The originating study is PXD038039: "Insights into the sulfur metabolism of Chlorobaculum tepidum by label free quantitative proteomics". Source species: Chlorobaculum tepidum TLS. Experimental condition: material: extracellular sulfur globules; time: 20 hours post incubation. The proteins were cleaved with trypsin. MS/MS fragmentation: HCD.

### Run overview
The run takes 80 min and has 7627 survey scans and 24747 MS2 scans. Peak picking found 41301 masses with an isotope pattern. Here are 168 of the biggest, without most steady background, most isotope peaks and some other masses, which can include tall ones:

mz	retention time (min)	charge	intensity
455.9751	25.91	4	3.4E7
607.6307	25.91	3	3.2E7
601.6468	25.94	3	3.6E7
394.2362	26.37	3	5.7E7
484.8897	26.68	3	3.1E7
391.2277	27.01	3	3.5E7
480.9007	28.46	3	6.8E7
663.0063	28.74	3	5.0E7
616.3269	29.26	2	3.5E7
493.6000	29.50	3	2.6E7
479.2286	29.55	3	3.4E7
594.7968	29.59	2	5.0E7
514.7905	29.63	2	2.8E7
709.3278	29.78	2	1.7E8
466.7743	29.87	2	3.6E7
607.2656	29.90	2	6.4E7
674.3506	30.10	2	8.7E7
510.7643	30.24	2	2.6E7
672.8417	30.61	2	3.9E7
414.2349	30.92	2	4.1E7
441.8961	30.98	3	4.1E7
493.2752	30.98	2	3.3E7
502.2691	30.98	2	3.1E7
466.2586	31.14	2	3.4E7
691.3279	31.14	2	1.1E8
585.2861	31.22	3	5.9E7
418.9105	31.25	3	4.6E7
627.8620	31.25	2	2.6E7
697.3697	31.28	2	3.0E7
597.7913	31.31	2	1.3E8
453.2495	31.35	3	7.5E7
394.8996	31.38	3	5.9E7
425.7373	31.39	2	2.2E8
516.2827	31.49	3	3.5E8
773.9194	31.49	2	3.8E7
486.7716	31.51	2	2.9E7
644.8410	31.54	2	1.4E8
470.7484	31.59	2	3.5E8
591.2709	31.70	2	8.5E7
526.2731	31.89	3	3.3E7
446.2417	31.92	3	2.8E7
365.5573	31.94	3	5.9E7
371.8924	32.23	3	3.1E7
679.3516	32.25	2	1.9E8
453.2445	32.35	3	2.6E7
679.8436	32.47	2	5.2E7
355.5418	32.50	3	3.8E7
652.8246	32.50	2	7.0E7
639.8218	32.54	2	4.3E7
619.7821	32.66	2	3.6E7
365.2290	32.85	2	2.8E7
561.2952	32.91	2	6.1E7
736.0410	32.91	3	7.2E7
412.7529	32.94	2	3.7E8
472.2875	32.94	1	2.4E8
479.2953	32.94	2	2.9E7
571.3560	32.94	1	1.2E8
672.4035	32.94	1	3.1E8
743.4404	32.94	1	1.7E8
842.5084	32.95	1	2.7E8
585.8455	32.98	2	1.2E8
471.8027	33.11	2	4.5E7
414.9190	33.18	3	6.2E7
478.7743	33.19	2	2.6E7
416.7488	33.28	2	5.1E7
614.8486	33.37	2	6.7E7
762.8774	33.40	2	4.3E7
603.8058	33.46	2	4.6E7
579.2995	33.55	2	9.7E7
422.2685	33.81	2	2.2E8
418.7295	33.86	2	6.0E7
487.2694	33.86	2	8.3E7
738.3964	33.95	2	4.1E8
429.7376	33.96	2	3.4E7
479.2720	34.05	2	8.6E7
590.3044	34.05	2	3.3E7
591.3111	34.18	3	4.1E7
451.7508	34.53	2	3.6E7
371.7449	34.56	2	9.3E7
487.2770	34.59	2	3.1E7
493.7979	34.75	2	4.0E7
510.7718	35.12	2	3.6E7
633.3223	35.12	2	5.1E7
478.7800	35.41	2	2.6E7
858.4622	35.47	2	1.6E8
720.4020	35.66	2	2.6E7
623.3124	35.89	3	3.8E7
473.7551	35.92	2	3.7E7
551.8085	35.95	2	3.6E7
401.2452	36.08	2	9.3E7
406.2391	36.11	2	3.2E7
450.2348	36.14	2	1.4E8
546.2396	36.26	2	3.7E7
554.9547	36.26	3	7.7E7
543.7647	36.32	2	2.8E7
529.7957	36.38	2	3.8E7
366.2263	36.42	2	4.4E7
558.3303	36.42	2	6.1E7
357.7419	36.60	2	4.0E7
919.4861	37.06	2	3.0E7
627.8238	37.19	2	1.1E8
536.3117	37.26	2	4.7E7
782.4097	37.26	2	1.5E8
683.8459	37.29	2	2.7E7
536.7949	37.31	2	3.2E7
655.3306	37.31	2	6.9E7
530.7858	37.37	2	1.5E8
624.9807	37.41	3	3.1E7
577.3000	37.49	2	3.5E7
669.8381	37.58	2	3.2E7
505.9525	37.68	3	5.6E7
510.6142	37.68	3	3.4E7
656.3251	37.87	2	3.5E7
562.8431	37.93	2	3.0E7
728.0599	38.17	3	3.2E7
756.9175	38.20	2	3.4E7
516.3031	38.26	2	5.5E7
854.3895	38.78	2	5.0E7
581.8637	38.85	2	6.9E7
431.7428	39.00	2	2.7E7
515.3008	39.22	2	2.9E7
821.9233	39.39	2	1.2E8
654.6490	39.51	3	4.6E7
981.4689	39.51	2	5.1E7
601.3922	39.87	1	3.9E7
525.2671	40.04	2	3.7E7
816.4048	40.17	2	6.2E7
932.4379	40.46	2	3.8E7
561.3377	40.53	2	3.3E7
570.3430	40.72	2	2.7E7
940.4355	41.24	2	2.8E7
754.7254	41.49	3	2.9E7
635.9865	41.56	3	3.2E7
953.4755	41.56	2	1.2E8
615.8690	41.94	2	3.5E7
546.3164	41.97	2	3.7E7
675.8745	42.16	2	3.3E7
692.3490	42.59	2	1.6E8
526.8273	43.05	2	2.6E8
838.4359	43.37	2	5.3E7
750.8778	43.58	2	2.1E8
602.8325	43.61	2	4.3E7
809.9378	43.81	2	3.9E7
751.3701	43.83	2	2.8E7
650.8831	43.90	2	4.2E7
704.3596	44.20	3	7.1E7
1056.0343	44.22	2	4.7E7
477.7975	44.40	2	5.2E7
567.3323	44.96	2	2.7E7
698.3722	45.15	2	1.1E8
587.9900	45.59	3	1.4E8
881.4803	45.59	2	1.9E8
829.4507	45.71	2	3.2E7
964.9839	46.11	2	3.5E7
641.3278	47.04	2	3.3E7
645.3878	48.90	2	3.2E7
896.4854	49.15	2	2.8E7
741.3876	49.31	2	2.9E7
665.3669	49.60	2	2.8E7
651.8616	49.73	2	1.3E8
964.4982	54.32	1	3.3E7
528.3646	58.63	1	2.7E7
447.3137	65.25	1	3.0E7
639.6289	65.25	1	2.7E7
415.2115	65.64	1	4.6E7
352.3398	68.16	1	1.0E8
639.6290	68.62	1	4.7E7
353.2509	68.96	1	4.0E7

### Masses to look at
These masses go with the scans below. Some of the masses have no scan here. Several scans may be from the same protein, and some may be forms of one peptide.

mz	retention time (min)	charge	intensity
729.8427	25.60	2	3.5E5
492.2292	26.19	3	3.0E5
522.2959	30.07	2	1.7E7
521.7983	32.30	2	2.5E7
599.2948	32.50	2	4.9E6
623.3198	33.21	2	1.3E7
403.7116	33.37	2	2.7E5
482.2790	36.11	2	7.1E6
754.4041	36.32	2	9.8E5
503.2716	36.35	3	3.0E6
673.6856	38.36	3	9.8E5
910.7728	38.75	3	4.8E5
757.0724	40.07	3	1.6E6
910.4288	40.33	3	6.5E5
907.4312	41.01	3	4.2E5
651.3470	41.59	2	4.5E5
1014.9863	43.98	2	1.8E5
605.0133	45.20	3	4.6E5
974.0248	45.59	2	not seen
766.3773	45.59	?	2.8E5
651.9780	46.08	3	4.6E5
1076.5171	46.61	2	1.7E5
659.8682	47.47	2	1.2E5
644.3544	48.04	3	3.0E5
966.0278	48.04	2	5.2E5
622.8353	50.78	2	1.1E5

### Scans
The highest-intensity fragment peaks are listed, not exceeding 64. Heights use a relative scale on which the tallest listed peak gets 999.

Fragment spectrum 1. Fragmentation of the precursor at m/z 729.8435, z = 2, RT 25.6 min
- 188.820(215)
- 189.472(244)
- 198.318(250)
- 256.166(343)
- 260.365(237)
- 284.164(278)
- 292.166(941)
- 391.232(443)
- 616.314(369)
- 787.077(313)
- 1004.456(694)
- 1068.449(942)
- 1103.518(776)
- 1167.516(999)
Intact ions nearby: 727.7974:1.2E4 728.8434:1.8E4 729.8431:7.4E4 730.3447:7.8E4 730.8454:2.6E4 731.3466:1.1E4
Fragment assignments:
y10 1068.45
y11 +V 1167.52
b2 +YK 292.17
b3 +V 391.23
y10-64 1004.46
y11-64 1103.52
Peptide call: YKVGDSAEESM[+15.9949]VK
Conf.: low

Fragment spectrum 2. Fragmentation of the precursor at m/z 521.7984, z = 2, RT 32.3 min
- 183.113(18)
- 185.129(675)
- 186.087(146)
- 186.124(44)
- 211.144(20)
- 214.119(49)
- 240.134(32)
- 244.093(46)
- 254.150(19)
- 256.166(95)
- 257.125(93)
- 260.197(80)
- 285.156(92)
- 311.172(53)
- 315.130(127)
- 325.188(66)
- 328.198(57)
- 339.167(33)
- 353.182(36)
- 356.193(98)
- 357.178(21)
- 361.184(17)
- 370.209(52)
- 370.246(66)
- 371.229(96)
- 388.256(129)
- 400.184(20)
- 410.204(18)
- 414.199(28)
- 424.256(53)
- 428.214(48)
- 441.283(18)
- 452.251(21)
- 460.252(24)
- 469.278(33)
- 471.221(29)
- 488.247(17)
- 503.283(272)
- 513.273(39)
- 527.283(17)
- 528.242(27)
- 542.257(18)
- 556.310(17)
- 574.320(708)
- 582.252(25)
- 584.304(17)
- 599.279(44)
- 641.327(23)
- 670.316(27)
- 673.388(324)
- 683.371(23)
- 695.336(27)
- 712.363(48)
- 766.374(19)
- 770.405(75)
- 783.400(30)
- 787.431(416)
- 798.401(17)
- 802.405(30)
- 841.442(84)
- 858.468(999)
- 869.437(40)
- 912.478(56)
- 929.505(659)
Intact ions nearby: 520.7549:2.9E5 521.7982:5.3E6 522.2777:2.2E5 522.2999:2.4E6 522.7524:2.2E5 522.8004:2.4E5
Fragment assignments:
y2 +LK 260.20
y3 +Q 388.26
y4 +D 503.28
y5 +A 574.32
y6 +V 673.39
y7 +N 787.43
y8 +A 858.47
y9 +A 929.51
b2 +IA 185.13
b3 +A 256.17
b4 +N 370.21
b5 +V 469.28
b8 +ADQ 783.40
y3-18 370.25
y3-17 371.23
y5-18 556.31
y7-17 770.41
y8-17 841.44
y9-17 912.48
b4-17 353.18
b5-17 452.25
b8-17 766.37
a5 441.28
int(AN) 186.09
int(NV-28) 186.12
int(NV) 214.12
int(DQ) 244.09
int(AAN) 257.13
int(ANV) 285.16
int(ADQ) 315.13
int(AANV) 356.19
int(DQL) 357.18
int(NVAD) 400.18
int(VADQ) 414.20
int(ADQL) 428.21
Peptide call: IAANVADQLK
Conf.: very high

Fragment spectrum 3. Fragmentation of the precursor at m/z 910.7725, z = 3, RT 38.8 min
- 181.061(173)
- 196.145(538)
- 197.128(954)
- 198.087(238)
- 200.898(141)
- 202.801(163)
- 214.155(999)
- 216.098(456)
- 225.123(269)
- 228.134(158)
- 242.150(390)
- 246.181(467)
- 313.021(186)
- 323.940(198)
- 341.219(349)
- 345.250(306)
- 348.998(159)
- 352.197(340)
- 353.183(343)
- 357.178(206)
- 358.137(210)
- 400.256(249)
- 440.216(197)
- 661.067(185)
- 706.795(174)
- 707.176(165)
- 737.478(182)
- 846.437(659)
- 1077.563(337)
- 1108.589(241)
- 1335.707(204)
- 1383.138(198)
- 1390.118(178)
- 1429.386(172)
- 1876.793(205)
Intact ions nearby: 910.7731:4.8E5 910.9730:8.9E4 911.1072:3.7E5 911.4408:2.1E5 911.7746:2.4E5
Fragment assignments:
y2 +VK 246.18
y3 +V 345.25
y9 1077.56
b2 +QI 242.15
y11-17 1335.71
b2-17 225.12
b3-18 352.20
b3-17 353.18
b4-17 440.22
a2 214.16
int(ENI) 357.18
int(NEN) 358.14
Peptide call: QIQSTNSQMTSGDFKDFNENIVVK
Conf.: low

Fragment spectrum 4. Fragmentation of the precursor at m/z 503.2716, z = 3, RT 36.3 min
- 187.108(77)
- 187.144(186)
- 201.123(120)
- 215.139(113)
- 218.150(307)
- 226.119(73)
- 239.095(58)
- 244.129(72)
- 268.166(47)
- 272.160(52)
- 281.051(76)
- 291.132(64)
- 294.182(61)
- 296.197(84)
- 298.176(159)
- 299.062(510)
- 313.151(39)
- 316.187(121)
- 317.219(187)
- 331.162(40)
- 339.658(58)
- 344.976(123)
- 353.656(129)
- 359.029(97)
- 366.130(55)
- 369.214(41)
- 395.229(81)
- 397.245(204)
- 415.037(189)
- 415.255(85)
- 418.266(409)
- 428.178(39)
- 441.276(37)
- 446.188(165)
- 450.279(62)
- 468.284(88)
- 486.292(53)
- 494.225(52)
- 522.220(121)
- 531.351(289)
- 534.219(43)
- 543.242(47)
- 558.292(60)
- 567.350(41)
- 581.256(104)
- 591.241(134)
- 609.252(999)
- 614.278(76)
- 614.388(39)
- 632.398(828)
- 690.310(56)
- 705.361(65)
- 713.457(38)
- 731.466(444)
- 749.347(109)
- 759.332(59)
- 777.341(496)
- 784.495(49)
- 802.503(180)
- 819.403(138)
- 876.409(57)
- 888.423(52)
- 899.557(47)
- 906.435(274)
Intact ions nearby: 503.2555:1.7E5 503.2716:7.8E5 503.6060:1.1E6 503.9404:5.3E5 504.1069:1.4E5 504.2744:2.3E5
Fragment assignments:
y2 +AK 218.15
y3 +V 317.22
y4 +T 418.27
y5 +L 531.35
y6 +T 632.40
y7 +V 731.47
y8 +A 802.50
y9 +P 899.56
y9^2 450.28
b2 +DK 244.13
b3 +S 331.16
b4 +D 446.19
b5 +Y 609.25
b6^2 +P 353.66
b7 +A 777.34
b8 +V 876.41
y2-17 201.12
y6-18 614.39
y7-18 713.46
y8-18 784.50
y9-18^2 441.28
b2-18 226.12
b3-18 313.15
b4-18 428.18
b5-18 591.24
b7-18 759.33
a5 581.26
a7 749.35
int(TL-28) 187.14
int(TL) 215.14
int(PAV) 268.17
int(AVT) 272.16
int(TLT-18) 298.18
int(TLT) 316.19
int(SDY) 366.13
int(PAVT) 369.21
int(VTLT) 415.26
int(KSDY) 494.23
Peptide call: DKSDYPAVTLTVAK
Conf.: very high

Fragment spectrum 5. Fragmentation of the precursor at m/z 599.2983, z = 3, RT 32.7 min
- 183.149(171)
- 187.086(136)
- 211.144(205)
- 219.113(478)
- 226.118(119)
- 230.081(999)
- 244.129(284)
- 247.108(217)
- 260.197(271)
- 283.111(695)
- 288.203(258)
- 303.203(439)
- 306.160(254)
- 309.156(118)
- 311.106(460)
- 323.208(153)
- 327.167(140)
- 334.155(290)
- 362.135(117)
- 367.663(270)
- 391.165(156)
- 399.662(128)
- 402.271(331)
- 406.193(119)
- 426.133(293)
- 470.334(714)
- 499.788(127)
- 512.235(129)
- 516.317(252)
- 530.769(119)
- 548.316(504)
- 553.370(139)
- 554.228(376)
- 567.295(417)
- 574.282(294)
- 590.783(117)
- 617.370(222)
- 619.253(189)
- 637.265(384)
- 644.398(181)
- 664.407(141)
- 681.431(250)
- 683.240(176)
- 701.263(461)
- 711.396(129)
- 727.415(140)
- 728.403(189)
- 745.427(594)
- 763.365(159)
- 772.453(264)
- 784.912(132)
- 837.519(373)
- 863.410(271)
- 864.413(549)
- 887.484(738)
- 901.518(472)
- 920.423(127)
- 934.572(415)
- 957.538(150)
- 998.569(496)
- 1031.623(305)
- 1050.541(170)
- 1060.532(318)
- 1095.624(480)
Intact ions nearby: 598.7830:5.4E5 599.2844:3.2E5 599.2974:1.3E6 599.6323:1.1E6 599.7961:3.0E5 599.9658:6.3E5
Fragment assignments:
y2 +IK 260.20
y4 +PL 470.33
y5 +M[+15.9949] 617.37
y6 +Q 745.43
y8 +GV 901.52
y9 +P 998.57
y9^2 499.79
y10 +P 1095.62
y10^2 548.32
b5 701.26
b6^2 +P 399.66
y5-64 553.37
y6-64 681.43
y6-17 728.40
y8-64 837.52
y9-64 934.57
y10-64 1031.62
y10-64^2 516.32
Peptide call: YM[+31.9898]DKMPPGVQM[+15.9949]PLIK
Conf.: low
Runners-up: YMDKM[+31.9898]PPGVQM[+15.9949]PLIK (low)
Localization is not certain.

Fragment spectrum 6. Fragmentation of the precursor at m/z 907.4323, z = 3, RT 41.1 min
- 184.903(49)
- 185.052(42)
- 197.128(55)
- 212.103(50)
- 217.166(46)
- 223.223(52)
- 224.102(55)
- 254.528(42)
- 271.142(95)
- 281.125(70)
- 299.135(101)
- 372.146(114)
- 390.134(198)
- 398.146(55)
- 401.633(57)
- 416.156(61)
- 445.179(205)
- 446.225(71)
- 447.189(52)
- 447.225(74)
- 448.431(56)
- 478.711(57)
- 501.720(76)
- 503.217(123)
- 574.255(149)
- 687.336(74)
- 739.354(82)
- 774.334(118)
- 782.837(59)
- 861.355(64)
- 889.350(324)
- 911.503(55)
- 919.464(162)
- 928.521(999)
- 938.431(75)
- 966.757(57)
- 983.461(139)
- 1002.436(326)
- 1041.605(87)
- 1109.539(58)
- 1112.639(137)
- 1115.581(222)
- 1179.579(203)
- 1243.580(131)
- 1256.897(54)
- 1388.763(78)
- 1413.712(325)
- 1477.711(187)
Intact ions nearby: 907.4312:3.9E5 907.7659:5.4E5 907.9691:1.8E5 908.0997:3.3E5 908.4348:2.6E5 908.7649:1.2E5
Fragment assignments:
y8 983.46
y10 +PV 1179.58
y14 1477.71
y14^2 739.35
b3 +HYD 416.16
b8 889.35
b8^2 445.18
b9 +I 1002.44
b9^2 501.72
b12 +VAA 1243.58
y8-64 919.46
y10-64 1115.58
y14-64 1413.71
b3-18 398.15
b6-18^2 372.15
b9-64 938.43
a8 861.36
int(PGG) 212.10
int(PGGS) 299.14
Peptide call: HYDPTM[+15.9949]AGIVAAPGGSPVGSFQM[+15.9949]IER
Conf.: low

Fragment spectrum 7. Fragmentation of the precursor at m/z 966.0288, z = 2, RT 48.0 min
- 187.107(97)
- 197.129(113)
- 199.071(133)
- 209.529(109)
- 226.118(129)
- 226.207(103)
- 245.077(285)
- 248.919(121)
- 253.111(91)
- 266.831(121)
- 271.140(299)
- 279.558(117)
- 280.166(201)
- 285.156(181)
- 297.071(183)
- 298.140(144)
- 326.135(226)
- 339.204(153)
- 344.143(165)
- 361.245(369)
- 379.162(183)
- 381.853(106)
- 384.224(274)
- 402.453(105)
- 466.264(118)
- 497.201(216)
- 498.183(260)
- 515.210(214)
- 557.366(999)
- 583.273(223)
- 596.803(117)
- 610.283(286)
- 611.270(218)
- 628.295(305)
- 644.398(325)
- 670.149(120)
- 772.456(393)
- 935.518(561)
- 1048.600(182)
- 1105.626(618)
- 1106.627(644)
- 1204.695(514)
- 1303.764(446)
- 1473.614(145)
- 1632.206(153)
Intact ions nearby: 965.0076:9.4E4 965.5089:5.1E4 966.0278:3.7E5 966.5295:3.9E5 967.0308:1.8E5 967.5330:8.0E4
Fragment assignments:
y3 +TLK 361.25
y5 +PV 557.37
y6 +S 644.40
y8 +GA 772.46
y9 +Y 935.52
y10 +I 1048.60
y11 +G 1105.63
y12 +V 1204.70
y13 +V 1303.76
b2 +ED 245.08
b3 +V 344.14
b5 +GN 515.21
b6 +I 628.30
b3-18 326.14
b5-18 497.20
b5-17 498.18
b6-18 610.28
b6-17 611.27
int(PV) 197.13
int(VGN) 271.14
int(GNI) 285.16
int(YGAS) 379.16
int(VGNI) 384.22
y11+i 1106.63
Peptide call: EDVGNIVVGIYGASPVTLK
Conf.: very high

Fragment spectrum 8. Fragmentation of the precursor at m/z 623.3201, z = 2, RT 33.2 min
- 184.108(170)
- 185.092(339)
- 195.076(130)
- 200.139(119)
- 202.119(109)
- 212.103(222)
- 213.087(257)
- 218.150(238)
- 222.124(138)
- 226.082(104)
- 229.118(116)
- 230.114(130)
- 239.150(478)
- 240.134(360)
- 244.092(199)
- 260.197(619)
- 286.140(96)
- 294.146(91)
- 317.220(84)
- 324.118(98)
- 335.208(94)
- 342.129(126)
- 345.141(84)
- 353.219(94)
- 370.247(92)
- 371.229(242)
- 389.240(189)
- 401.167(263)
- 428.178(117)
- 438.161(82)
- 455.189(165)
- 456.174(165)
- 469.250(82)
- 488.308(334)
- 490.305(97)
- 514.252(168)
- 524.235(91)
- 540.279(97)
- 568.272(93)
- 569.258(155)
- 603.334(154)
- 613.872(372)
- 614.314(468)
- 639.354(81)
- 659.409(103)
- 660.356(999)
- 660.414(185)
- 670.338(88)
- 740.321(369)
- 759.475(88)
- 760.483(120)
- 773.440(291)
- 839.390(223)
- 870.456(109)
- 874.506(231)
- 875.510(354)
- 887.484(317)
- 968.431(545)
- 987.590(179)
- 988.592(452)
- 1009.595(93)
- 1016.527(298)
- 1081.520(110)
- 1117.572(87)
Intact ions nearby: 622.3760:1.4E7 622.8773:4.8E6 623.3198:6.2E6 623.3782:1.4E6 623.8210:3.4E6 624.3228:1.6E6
Fragment assignments:
y2 +IK 260.20
y3 +E 389.24
y4 +V 488.31
y5 +D 603.33
y6 +G 660.36
y7 +I 773.44
y8 +N 887.48
y9 +E 1016.53
y10 +T 1117.57
b2 +QT 230.11
y3-18 371.23
y8-17 870.46
b2-18 212.10
b2-17 213.09
b3-17 342.13
b4-18 455.19
b4-17 456.17
b5-18 568.27
b5-17 569.26
b7-18 740.32
b8-18 839.39
b9-18 968.43
b10-18 1081.52
a2 202.12
p-18^2 614.31
int(EN-18) 226.08
int(VE) 229.12
int(EN) 244.09
int(IGD) 286.14
int(TEN) 345.14
int(GDVE) 401.17
Peptide call: QTENIGDVEIK
Conf.: very high

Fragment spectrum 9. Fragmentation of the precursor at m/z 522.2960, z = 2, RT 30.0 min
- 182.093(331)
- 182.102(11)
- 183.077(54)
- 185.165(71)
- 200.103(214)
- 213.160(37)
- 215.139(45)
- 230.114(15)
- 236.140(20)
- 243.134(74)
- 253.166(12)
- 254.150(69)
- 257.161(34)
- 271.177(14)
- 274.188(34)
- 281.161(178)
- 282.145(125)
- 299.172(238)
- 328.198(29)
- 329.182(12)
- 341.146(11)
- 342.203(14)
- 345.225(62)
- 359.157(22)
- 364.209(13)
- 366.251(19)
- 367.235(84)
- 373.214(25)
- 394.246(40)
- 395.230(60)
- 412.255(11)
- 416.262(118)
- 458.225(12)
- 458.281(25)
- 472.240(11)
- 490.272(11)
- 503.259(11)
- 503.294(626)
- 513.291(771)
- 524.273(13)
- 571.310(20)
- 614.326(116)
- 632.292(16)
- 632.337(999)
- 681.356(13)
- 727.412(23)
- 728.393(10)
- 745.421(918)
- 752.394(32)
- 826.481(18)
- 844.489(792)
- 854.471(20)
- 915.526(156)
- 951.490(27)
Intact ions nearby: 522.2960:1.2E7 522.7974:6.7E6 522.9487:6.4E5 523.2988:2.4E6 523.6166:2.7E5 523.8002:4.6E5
Fragment assignments:
y2 +VR 274.19
y3 +A 345.23
y4 +A 416.26
y5 +S 503.29
y6 +E 632.34
y7 +I 745.42
y7^2 373.21
y8 +V 844.49
y9 +A 915.53
b2 +QA 200.10
b3 +V 299.17
b4 +I 412.26
y2-17 257.16
y3-17 328.20
y6-18 614.33
y7-18 727.41
y7-17 728.39
y7-18^2 364.21
y8-18 826.48
b2-18 182.09
b2-17 183.08
b3-18 281.16
b3-17 282.15
b4-18 394.25
b4-17 395.23
b5-17 524.27
b7-18 681.36
b8-18 752.39
a3 271.18
p-18^2 513.29
int(VI-28) 185.17
int(VI) 213.16
int(IE-28) 215.14
int(SAA) 230.11
int(IE) 243.13
int(SAAV) 329.18
int(VIE) 342.20
int(ESAA) 359.16
Peptide call: QAVIESAAVR
Conf.: very high

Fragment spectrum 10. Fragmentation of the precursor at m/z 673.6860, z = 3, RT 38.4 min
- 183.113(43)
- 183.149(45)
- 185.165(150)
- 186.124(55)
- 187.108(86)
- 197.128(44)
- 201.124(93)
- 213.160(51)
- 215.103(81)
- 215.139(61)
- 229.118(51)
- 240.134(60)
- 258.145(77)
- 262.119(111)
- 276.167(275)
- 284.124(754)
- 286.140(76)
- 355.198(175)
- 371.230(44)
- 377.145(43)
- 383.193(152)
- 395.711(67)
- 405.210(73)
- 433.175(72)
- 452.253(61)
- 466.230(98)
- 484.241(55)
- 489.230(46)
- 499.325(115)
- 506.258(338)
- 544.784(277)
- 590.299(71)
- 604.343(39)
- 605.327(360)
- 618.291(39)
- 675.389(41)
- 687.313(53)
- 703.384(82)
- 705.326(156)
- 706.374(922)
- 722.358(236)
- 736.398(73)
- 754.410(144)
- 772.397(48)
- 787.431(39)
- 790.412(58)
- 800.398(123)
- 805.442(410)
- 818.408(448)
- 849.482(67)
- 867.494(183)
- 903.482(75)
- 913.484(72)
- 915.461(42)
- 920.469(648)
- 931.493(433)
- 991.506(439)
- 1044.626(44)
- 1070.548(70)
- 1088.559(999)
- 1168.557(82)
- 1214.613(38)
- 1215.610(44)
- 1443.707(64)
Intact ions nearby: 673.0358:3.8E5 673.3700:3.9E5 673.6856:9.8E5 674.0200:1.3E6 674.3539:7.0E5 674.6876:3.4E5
Fragment assignments:
y2 +TR 276.17
y3 +E 405.21
y4 +T 506.26
y5 +V 605.33
y6 +T 706.37
y7 +V 805.44
y8 +D 920.47
y9 +A 991.51
y10 +P 1088.56
y10^2 544.78
b2 +ID 229.12
b3 +G 286.14
b4 +M[+15.9949] 433.18
b6 +KG 618.29
b7 +S 705.33
b8 +L 818.41
b9 +I 931.49
b12 +PAD 1214.61
y4-17 489.23
y7-18 787.43
y10-18 1070.55
b7-18 687.31
b8-64 754.41
b8-18 800.40
b9-64 867.49
b9-18 913.48
a2 201.12
a3 258.15
a6 590.30
a8 790.41
int(KG) 186.12
int(DV-28) 187.11
int(DV) 215.10
int(PAD) 284.12
int(GSLI) 371.23
int(PADV) 383.19
int(PADVT) 484.24
b12+i 1215.61
Peptide call: IDGM[+15.9949]KGSLIPADVTVTETR
Conf.: very high

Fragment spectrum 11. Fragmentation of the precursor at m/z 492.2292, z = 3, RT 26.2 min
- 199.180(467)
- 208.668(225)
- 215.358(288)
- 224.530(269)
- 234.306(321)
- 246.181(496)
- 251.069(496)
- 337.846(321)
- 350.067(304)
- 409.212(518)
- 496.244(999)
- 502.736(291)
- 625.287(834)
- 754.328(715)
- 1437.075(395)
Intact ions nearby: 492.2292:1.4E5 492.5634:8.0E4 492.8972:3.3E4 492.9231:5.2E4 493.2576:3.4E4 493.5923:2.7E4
Fragment assignments:
y2 +VK 246.18
y3 +M[+31.9898] 409.21
y4 +S 496.24
y5 +E 625.29
y6 +E 754.33
int(SM[+31.9898]) 251.07
Peptide call: YKVGDSAEESM[+31.9898]VK
Conf.: low

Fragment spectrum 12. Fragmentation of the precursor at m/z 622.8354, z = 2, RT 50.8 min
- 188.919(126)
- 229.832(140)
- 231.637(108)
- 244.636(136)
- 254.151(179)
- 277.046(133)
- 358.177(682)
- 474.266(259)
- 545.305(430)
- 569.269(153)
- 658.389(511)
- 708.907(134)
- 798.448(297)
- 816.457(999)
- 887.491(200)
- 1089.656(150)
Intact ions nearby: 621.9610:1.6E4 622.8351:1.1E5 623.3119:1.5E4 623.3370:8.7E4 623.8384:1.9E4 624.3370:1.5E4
Fragment assignments:
y4 474.27
y5 +A 545.31
y6 +L 658.39
y8 +GT 816.46
y9 +A 887.49
b3 +[-17.0265]-QVF 358.18
y8-18 798.45
b6-18 569.27
Peptide call: [-17.0265]-QVFAGTLAALDR
Conf.: high

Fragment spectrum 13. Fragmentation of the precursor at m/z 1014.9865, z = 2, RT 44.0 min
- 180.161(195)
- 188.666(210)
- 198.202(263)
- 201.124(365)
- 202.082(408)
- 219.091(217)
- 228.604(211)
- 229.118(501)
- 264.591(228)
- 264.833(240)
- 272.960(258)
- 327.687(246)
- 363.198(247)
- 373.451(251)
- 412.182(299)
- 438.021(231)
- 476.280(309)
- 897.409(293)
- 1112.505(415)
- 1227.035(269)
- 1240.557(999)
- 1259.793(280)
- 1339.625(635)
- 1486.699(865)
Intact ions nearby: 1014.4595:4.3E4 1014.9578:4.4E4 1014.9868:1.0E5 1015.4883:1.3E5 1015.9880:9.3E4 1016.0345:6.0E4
Fragment assignments:
y3 +TSR 363.20
y4 +L 476.28
y8 897.41
y10 +SQ 1112.51
y11 +Q 1240.56
y12 +V 1339.63
y13 +F 1486.70
b2 +DL 229.12
b4-18 412.18
a2 201.12
int(SN) 202.08
Peptide call: DLSNIFVQSQGM[+31.9898]NSLTSR
Conf.: low

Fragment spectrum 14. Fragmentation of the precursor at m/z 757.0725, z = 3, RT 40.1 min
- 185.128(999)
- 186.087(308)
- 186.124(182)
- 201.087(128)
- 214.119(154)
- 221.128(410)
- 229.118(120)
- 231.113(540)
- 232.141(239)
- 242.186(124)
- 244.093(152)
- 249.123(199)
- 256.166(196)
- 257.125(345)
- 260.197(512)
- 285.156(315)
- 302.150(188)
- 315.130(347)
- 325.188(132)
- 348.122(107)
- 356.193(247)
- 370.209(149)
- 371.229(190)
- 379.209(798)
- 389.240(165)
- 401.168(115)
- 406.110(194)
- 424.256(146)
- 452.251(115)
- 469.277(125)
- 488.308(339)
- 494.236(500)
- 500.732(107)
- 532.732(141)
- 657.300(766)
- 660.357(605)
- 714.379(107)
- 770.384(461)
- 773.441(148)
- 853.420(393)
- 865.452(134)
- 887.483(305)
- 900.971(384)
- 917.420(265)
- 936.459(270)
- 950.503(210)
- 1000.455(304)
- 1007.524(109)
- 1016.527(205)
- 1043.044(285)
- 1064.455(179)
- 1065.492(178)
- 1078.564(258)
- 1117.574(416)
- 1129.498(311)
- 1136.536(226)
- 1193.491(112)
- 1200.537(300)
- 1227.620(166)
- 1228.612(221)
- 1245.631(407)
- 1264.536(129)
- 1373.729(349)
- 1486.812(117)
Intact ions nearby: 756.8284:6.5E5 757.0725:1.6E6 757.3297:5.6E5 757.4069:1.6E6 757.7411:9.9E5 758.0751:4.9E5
Relative to scan 8, the neutral mass is about 1023.57 Da heavier. The peaks in common include scan 8's y2, y3, y4, y6, y7, y8, y9 and y10.
Fragment assignments:
y2 +IK 260.20
y3 +E 389.24
y4 +V 488.31
y6 +GD 660.36
y7 +I 773.44
y8 +N 887.48
y9 +E 1016.53
y10 +T 1117.57
y11 +Q 1245.63
y12 +K 1373.73
y13 +L 1486.81
y15^2 +DQ 865.45
y16^2 +A 900.97
y17^2 +V 950.50
y18^2 +N 1007.52
y19^2 +A 1043.04
y20^2 +A 1078.56
b2 +IA 185.13
b3 +A 256.17
b4 +N 370.21
b5 +V 469.28
y2-18 242.19
y3-18 371.23
y11-18 1227.62
y11-17 1228.61
b5-17 452.25
int(AN) 186.09
int(NV-28) 186.12
int(NV) 214.12
int(VE) 229.12
int(DQ) 244.09
int(AAN) 257.13
int(ANV) 285.16
int(ADQ) 315.13
int(AANV) 356.19
int(GDVE) 401.17
Peptide call: IAANVADQLKQTENIGDVEIK
Conf.: very high
Likely also present: FTAEM[+15.9949]M[+15.9949]LYDFGR (2+, m/z 756.83): y2 232.14, b2 249.12, y3 379.21, y4 494.24, y5 657.30, y6 770.38, y7 917.42, y8 1064.46, y9 1193.49, y10 1264.54

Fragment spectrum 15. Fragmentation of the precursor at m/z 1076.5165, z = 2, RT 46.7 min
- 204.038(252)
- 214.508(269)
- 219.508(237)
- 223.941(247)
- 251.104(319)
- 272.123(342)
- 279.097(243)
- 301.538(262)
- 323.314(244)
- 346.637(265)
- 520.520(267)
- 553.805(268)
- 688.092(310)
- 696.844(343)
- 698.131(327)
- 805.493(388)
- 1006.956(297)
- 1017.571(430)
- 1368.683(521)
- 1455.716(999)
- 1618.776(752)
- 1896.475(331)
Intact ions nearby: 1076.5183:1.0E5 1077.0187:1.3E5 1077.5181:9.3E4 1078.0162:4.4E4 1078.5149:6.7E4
Fragment assignments:
y7 805.49
y9 +PD 1017.57
y12 +TSM[+31.9898] 1368.68
y13 +S 1455.72
y14 +Y 1618.78
b3 +GVD 272.12
int(YS) 251.10
int(DY) 279.10
Peptide call: GVDYVYSTSM[+31.9898]PDFALVTVR
Conf.: low

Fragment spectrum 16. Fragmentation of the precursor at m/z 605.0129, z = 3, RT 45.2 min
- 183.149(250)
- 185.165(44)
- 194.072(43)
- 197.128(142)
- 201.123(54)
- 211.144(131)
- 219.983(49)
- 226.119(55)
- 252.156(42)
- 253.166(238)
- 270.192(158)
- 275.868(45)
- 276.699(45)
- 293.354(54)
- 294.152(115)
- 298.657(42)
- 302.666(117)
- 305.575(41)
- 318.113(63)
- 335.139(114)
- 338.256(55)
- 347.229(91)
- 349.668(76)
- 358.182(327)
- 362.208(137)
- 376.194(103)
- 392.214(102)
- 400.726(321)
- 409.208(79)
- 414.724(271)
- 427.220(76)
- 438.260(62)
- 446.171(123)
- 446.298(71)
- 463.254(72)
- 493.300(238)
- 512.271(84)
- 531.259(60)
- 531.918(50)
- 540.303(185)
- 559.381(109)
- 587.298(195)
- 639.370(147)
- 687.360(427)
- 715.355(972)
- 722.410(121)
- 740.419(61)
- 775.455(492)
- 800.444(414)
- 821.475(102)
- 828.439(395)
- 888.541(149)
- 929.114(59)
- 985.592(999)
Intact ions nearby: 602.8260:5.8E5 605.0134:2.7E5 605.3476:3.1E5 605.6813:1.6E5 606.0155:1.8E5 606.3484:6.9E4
Fragment assignments:
y3 +TVK 347.23
y4 +V 446.30
y5 +L 559.38
y7 +SE 775.46
y8 +L 888.54
y9 +P 985.59
y9^2 493.30
b2 +LR 270.19
b5 +PGM[+31.9898] 587.30
b5^2 294.15
b6 +Q 715.36
b6^2 358.18
b7 +I 828.44
b7^2 414.72
b8^2 +P 463.25
b2-17 253.17
b6-17^2 349.67
a6 687.36
a7 800.44
int(IP-28) 183.15
int(LS) 201.12
int(IP) 211.14
int(PGM[+31.9898]) 318.11
int(PLSE) 427.22
int(PGM[+31.9898]Q) 446.17
int(PLSEL) 540.30
int(PLSELV) 639.37
Peptide call: LRPGM[+31.9898]QIPLSELVTVK
Conf.: high

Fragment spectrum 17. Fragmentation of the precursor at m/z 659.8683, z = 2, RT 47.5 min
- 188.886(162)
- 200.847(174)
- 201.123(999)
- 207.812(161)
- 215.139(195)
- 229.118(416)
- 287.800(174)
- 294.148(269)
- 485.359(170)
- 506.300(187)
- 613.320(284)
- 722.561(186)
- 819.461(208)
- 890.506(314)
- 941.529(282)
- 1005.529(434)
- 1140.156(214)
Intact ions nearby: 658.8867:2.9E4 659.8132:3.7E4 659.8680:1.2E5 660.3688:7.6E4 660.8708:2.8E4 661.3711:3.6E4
Fragment assignments:
y2 +M[+15.9949]K 294.15
y4 +LV 506.30
y7 +EAL 819.46
y8 +A 890.51
y9 +D 1005.53
b2 +SL 201.12
y9-64 941.53
int(LD) 229.12
Peptide call: SLLDAEALLVM[+15.9949]K
Conf.: very high

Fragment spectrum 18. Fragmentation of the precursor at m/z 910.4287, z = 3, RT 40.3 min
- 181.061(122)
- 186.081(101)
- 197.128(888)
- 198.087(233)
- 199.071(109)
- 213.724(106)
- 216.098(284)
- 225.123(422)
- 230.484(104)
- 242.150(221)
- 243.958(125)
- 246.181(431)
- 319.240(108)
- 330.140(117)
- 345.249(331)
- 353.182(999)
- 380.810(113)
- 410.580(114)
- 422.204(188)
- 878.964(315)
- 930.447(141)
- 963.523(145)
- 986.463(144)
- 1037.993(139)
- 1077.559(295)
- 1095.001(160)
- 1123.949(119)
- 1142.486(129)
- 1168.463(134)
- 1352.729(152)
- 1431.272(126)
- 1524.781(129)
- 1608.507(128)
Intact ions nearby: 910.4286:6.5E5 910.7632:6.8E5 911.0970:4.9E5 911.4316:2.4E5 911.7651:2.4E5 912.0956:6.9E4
Fragment assignments:
y2 +VK 246.18
y3 +V 345.25
y9 1077.56
y11 +FK 1352.73
y13 +GD 1524.78
y16^2 +M[+15.9949]TS 930.45
y18^2 +SQ 1037.99
y19^2 +N 1095.00
b2 +[-17.0265]-QI 225.12
b3 +Q 353.18
b4-18 422.20
a2 197.13
int(QS-18) 198.09
int(QS) 216.10
int(IQ) 242.15
int(NSQ) 330.14
Peptide call: [-17.0265]-QIQSTNSQM[+15.9949]TSGDFKDFNENIVVK
Conf.: high

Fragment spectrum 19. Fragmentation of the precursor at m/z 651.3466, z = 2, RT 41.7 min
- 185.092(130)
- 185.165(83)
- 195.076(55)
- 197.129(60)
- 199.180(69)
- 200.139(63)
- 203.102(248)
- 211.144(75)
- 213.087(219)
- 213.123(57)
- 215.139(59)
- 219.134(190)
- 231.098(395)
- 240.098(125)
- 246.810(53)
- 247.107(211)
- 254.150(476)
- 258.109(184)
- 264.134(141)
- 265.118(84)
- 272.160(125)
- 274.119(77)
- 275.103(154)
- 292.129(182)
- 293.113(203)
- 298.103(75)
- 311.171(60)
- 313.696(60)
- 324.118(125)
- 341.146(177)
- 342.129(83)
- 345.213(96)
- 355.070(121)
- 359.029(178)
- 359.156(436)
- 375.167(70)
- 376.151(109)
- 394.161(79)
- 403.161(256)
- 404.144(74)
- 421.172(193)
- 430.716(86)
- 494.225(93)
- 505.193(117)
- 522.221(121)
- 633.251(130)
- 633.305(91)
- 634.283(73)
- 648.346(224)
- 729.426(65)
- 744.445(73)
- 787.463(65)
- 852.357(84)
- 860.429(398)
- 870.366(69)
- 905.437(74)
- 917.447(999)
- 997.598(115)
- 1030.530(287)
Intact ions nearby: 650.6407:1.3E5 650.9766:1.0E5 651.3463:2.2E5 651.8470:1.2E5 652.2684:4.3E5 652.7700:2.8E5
Fragment assignments:
y5 648.35
y7 +PD 860.43
y7^2 430.72
y8 +G 917.45
y9 +L 1030.53
b3 +GTI 272.16
b3-18 254.15
Peptide call: GTILGPDSVTWR
Conf.: high

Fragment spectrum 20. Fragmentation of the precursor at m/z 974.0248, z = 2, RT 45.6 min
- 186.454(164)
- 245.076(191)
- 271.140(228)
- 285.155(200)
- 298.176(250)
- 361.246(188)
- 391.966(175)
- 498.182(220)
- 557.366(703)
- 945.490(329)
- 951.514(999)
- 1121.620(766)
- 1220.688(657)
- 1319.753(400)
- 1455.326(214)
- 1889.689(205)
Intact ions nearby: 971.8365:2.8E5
Fragment assignments: nothing assigned
Peptide call: not identified

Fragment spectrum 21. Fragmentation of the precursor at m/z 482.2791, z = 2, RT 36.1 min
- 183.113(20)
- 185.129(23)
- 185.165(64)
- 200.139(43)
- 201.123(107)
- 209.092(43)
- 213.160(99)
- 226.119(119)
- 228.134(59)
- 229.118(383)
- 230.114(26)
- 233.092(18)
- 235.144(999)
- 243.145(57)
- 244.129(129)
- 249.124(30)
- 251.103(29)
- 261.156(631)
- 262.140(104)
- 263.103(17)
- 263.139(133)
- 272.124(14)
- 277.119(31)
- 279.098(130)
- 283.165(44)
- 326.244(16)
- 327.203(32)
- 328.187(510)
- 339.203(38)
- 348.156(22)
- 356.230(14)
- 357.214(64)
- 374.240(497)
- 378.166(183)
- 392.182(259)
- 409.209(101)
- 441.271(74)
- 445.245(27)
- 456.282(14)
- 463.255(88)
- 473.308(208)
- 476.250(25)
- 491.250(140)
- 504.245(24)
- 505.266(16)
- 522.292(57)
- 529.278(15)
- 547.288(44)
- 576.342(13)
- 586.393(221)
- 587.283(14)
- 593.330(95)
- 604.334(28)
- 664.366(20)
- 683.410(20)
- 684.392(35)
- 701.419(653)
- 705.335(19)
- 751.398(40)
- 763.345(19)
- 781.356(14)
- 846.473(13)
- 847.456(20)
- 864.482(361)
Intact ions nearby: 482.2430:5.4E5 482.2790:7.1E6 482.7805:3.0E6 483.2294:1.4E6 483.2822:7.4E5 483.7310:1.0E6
Fragment assignments:
y2 +NK 261.16
y3 +I 374.24
y4 +V 473.31
y5 +L 586.39
y6 +D 701.42
y7 +Y 864.48
b2 +VY 263.14
b3 +D 378.17
b4 +L 491.25
y2-18 243.15
y2-17 244.13
y3-18 356.23
y3-17 357.21
y4-17 456.28
y6-18 683.41
y6-17 684.39
y7-18 846.47
y7-17 847.46
a2 235.14
a4 463.26
int(LV-28) 185.17
int(IN-28) 200.14
int(DL-28) 201.12
int(LV) 213.16
int(IN) 228.13
int(DL) 229.12
int(YD-28) 251.10
int(YD) 279.10
int(LVI) 326.24
int(VIN) 327.20
int(DLV) 328.19
int(YDL) 392.18
int(DLVI) 441.27
Peptide call: VYDLVINK
Conf.: very high

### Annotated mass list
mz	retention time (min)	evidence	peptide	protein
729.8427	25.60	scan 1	YKVGDSAEESM[+15.9949]VK (uncertain)	AcrB/AcrD/AcrF family protein (Q8KAV4), if the peptide is right
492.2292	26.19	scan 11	YKVGDSAEESM[+31.9898]VK (only a guess)	AcrB/AcrD/AcrF family protein (Q8KAV4), if the peptide is right
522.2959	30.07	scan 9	QAVIESAAVR	AcrB/AcrD/AcrF family protein (Q8KAV4)
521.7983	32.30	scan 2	IAANVADQLK	AcrB/AcrD/AcrF family protein (Q8KAV4)
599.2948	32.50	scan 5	YM[+31.9898]DKMPPGVQM[+15.9949]PLIK (only a guess)	AcrB/AcrD/AcrF family protein (Q8KAV4), if the peptide is right
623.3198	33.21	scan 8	QTENIGDVEIK	AcrB/AcrD/AcrF family protein (Q8KAV4)
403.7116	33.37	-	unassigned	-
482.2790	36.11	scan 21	VYDLVINK	AcrB/AcrD/AcrF family protein (Q8KAV4)
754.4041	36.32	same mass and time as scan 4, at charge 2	DKSDYPAVTLTVAK	AcrB/AcrD/AcrF family protein (Q8KAV4)
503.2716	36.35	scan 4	DKSDYPAVTLTVAK	AcrB/AcrD/AcrF family protein (Q8KAV4)
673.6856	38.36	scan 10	IDGM[+15.9949]KGSLIPADVTVTETR	AcrB/AcrD/AcrF family protein (Q8KAV4)
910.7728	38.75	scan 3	QIQSTNSQMTSGDFKDFNENIVVK (uncertain)	AcrB/AcrD/AcrF family protein (Q8KAV4), if the peptide is right
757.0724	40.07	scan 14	IAANVADQLKQTENIGDVEIK	AcrB/AcrD/AcrF family protein (Q8KAV4)
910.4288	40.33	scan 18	[-17.0265]-QIQSTNSQM[+15.9949]TSGDFKDFNENIVVK	AcrB/AcrD/AcrF family protein (Q8KAV4)
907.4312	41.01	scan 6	HYDPTM[+15.9949]AGIVAAPGGSPVGSFQM[+15.9949]IER (uncertain)	ndhD, if the peptide is right
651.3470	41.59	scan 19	GTILGPDSVTWR	ndhD
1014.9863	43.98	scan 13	DLSNIFVQSQGM[+31.9898]NSLTSR (only a guess)	AcrB/AcrD/AcrF family protein (Q8KAV4), if the peptide is right
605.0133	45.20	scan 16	LRPGM[+31.9898]QIPLSELVTVK	AcrB/AcrD/AcrF family protein (Q8KAV4)
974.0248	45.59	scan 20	unassigned	-
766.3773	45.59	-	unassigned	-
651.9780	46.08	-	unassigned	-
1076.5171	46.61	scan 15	GVDYVYSTSM[+31.9898]PDFALVTVR (only a guess)	AcrB/AcrD/AcrF family protein (Q8KAV4), if the peptide is right
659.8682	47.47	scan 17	SLLDAEALLVM[+15.9949]K	thiD
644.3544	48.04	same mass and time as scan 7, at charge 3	EDVGNIVVGIYGASPVTLK	AcrB/AcrD/AcrF family protein (Q8KAV4)
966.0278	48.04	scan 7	EDVGNIVVGIYGASPVTLK	AcrB/AcrD/AcrF family protein (Q8KAV4)
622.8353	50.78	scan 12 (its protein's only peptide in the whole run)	[-17.0265]-QVFAGTLAALDR	Endonuclease/exonuclease/phosphatase domain-containing protein (Q8KDT7) (rests on one peptide)

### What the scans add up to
- Scans 2, 4, 7, 8, 9, 10, 14, 16, 18 and 21: 10 peptides of AcrB/AcrD/AcrF family protein (CT2047, Q8KAV4). These scans cover residues 161-181, 210-233, 242-260, 288-301, 318-336, 734-741, 813-828 and 1000-1009 of its 1077 residues. Scans 1, 3, 5, 11, 13 and 15 may belong here too.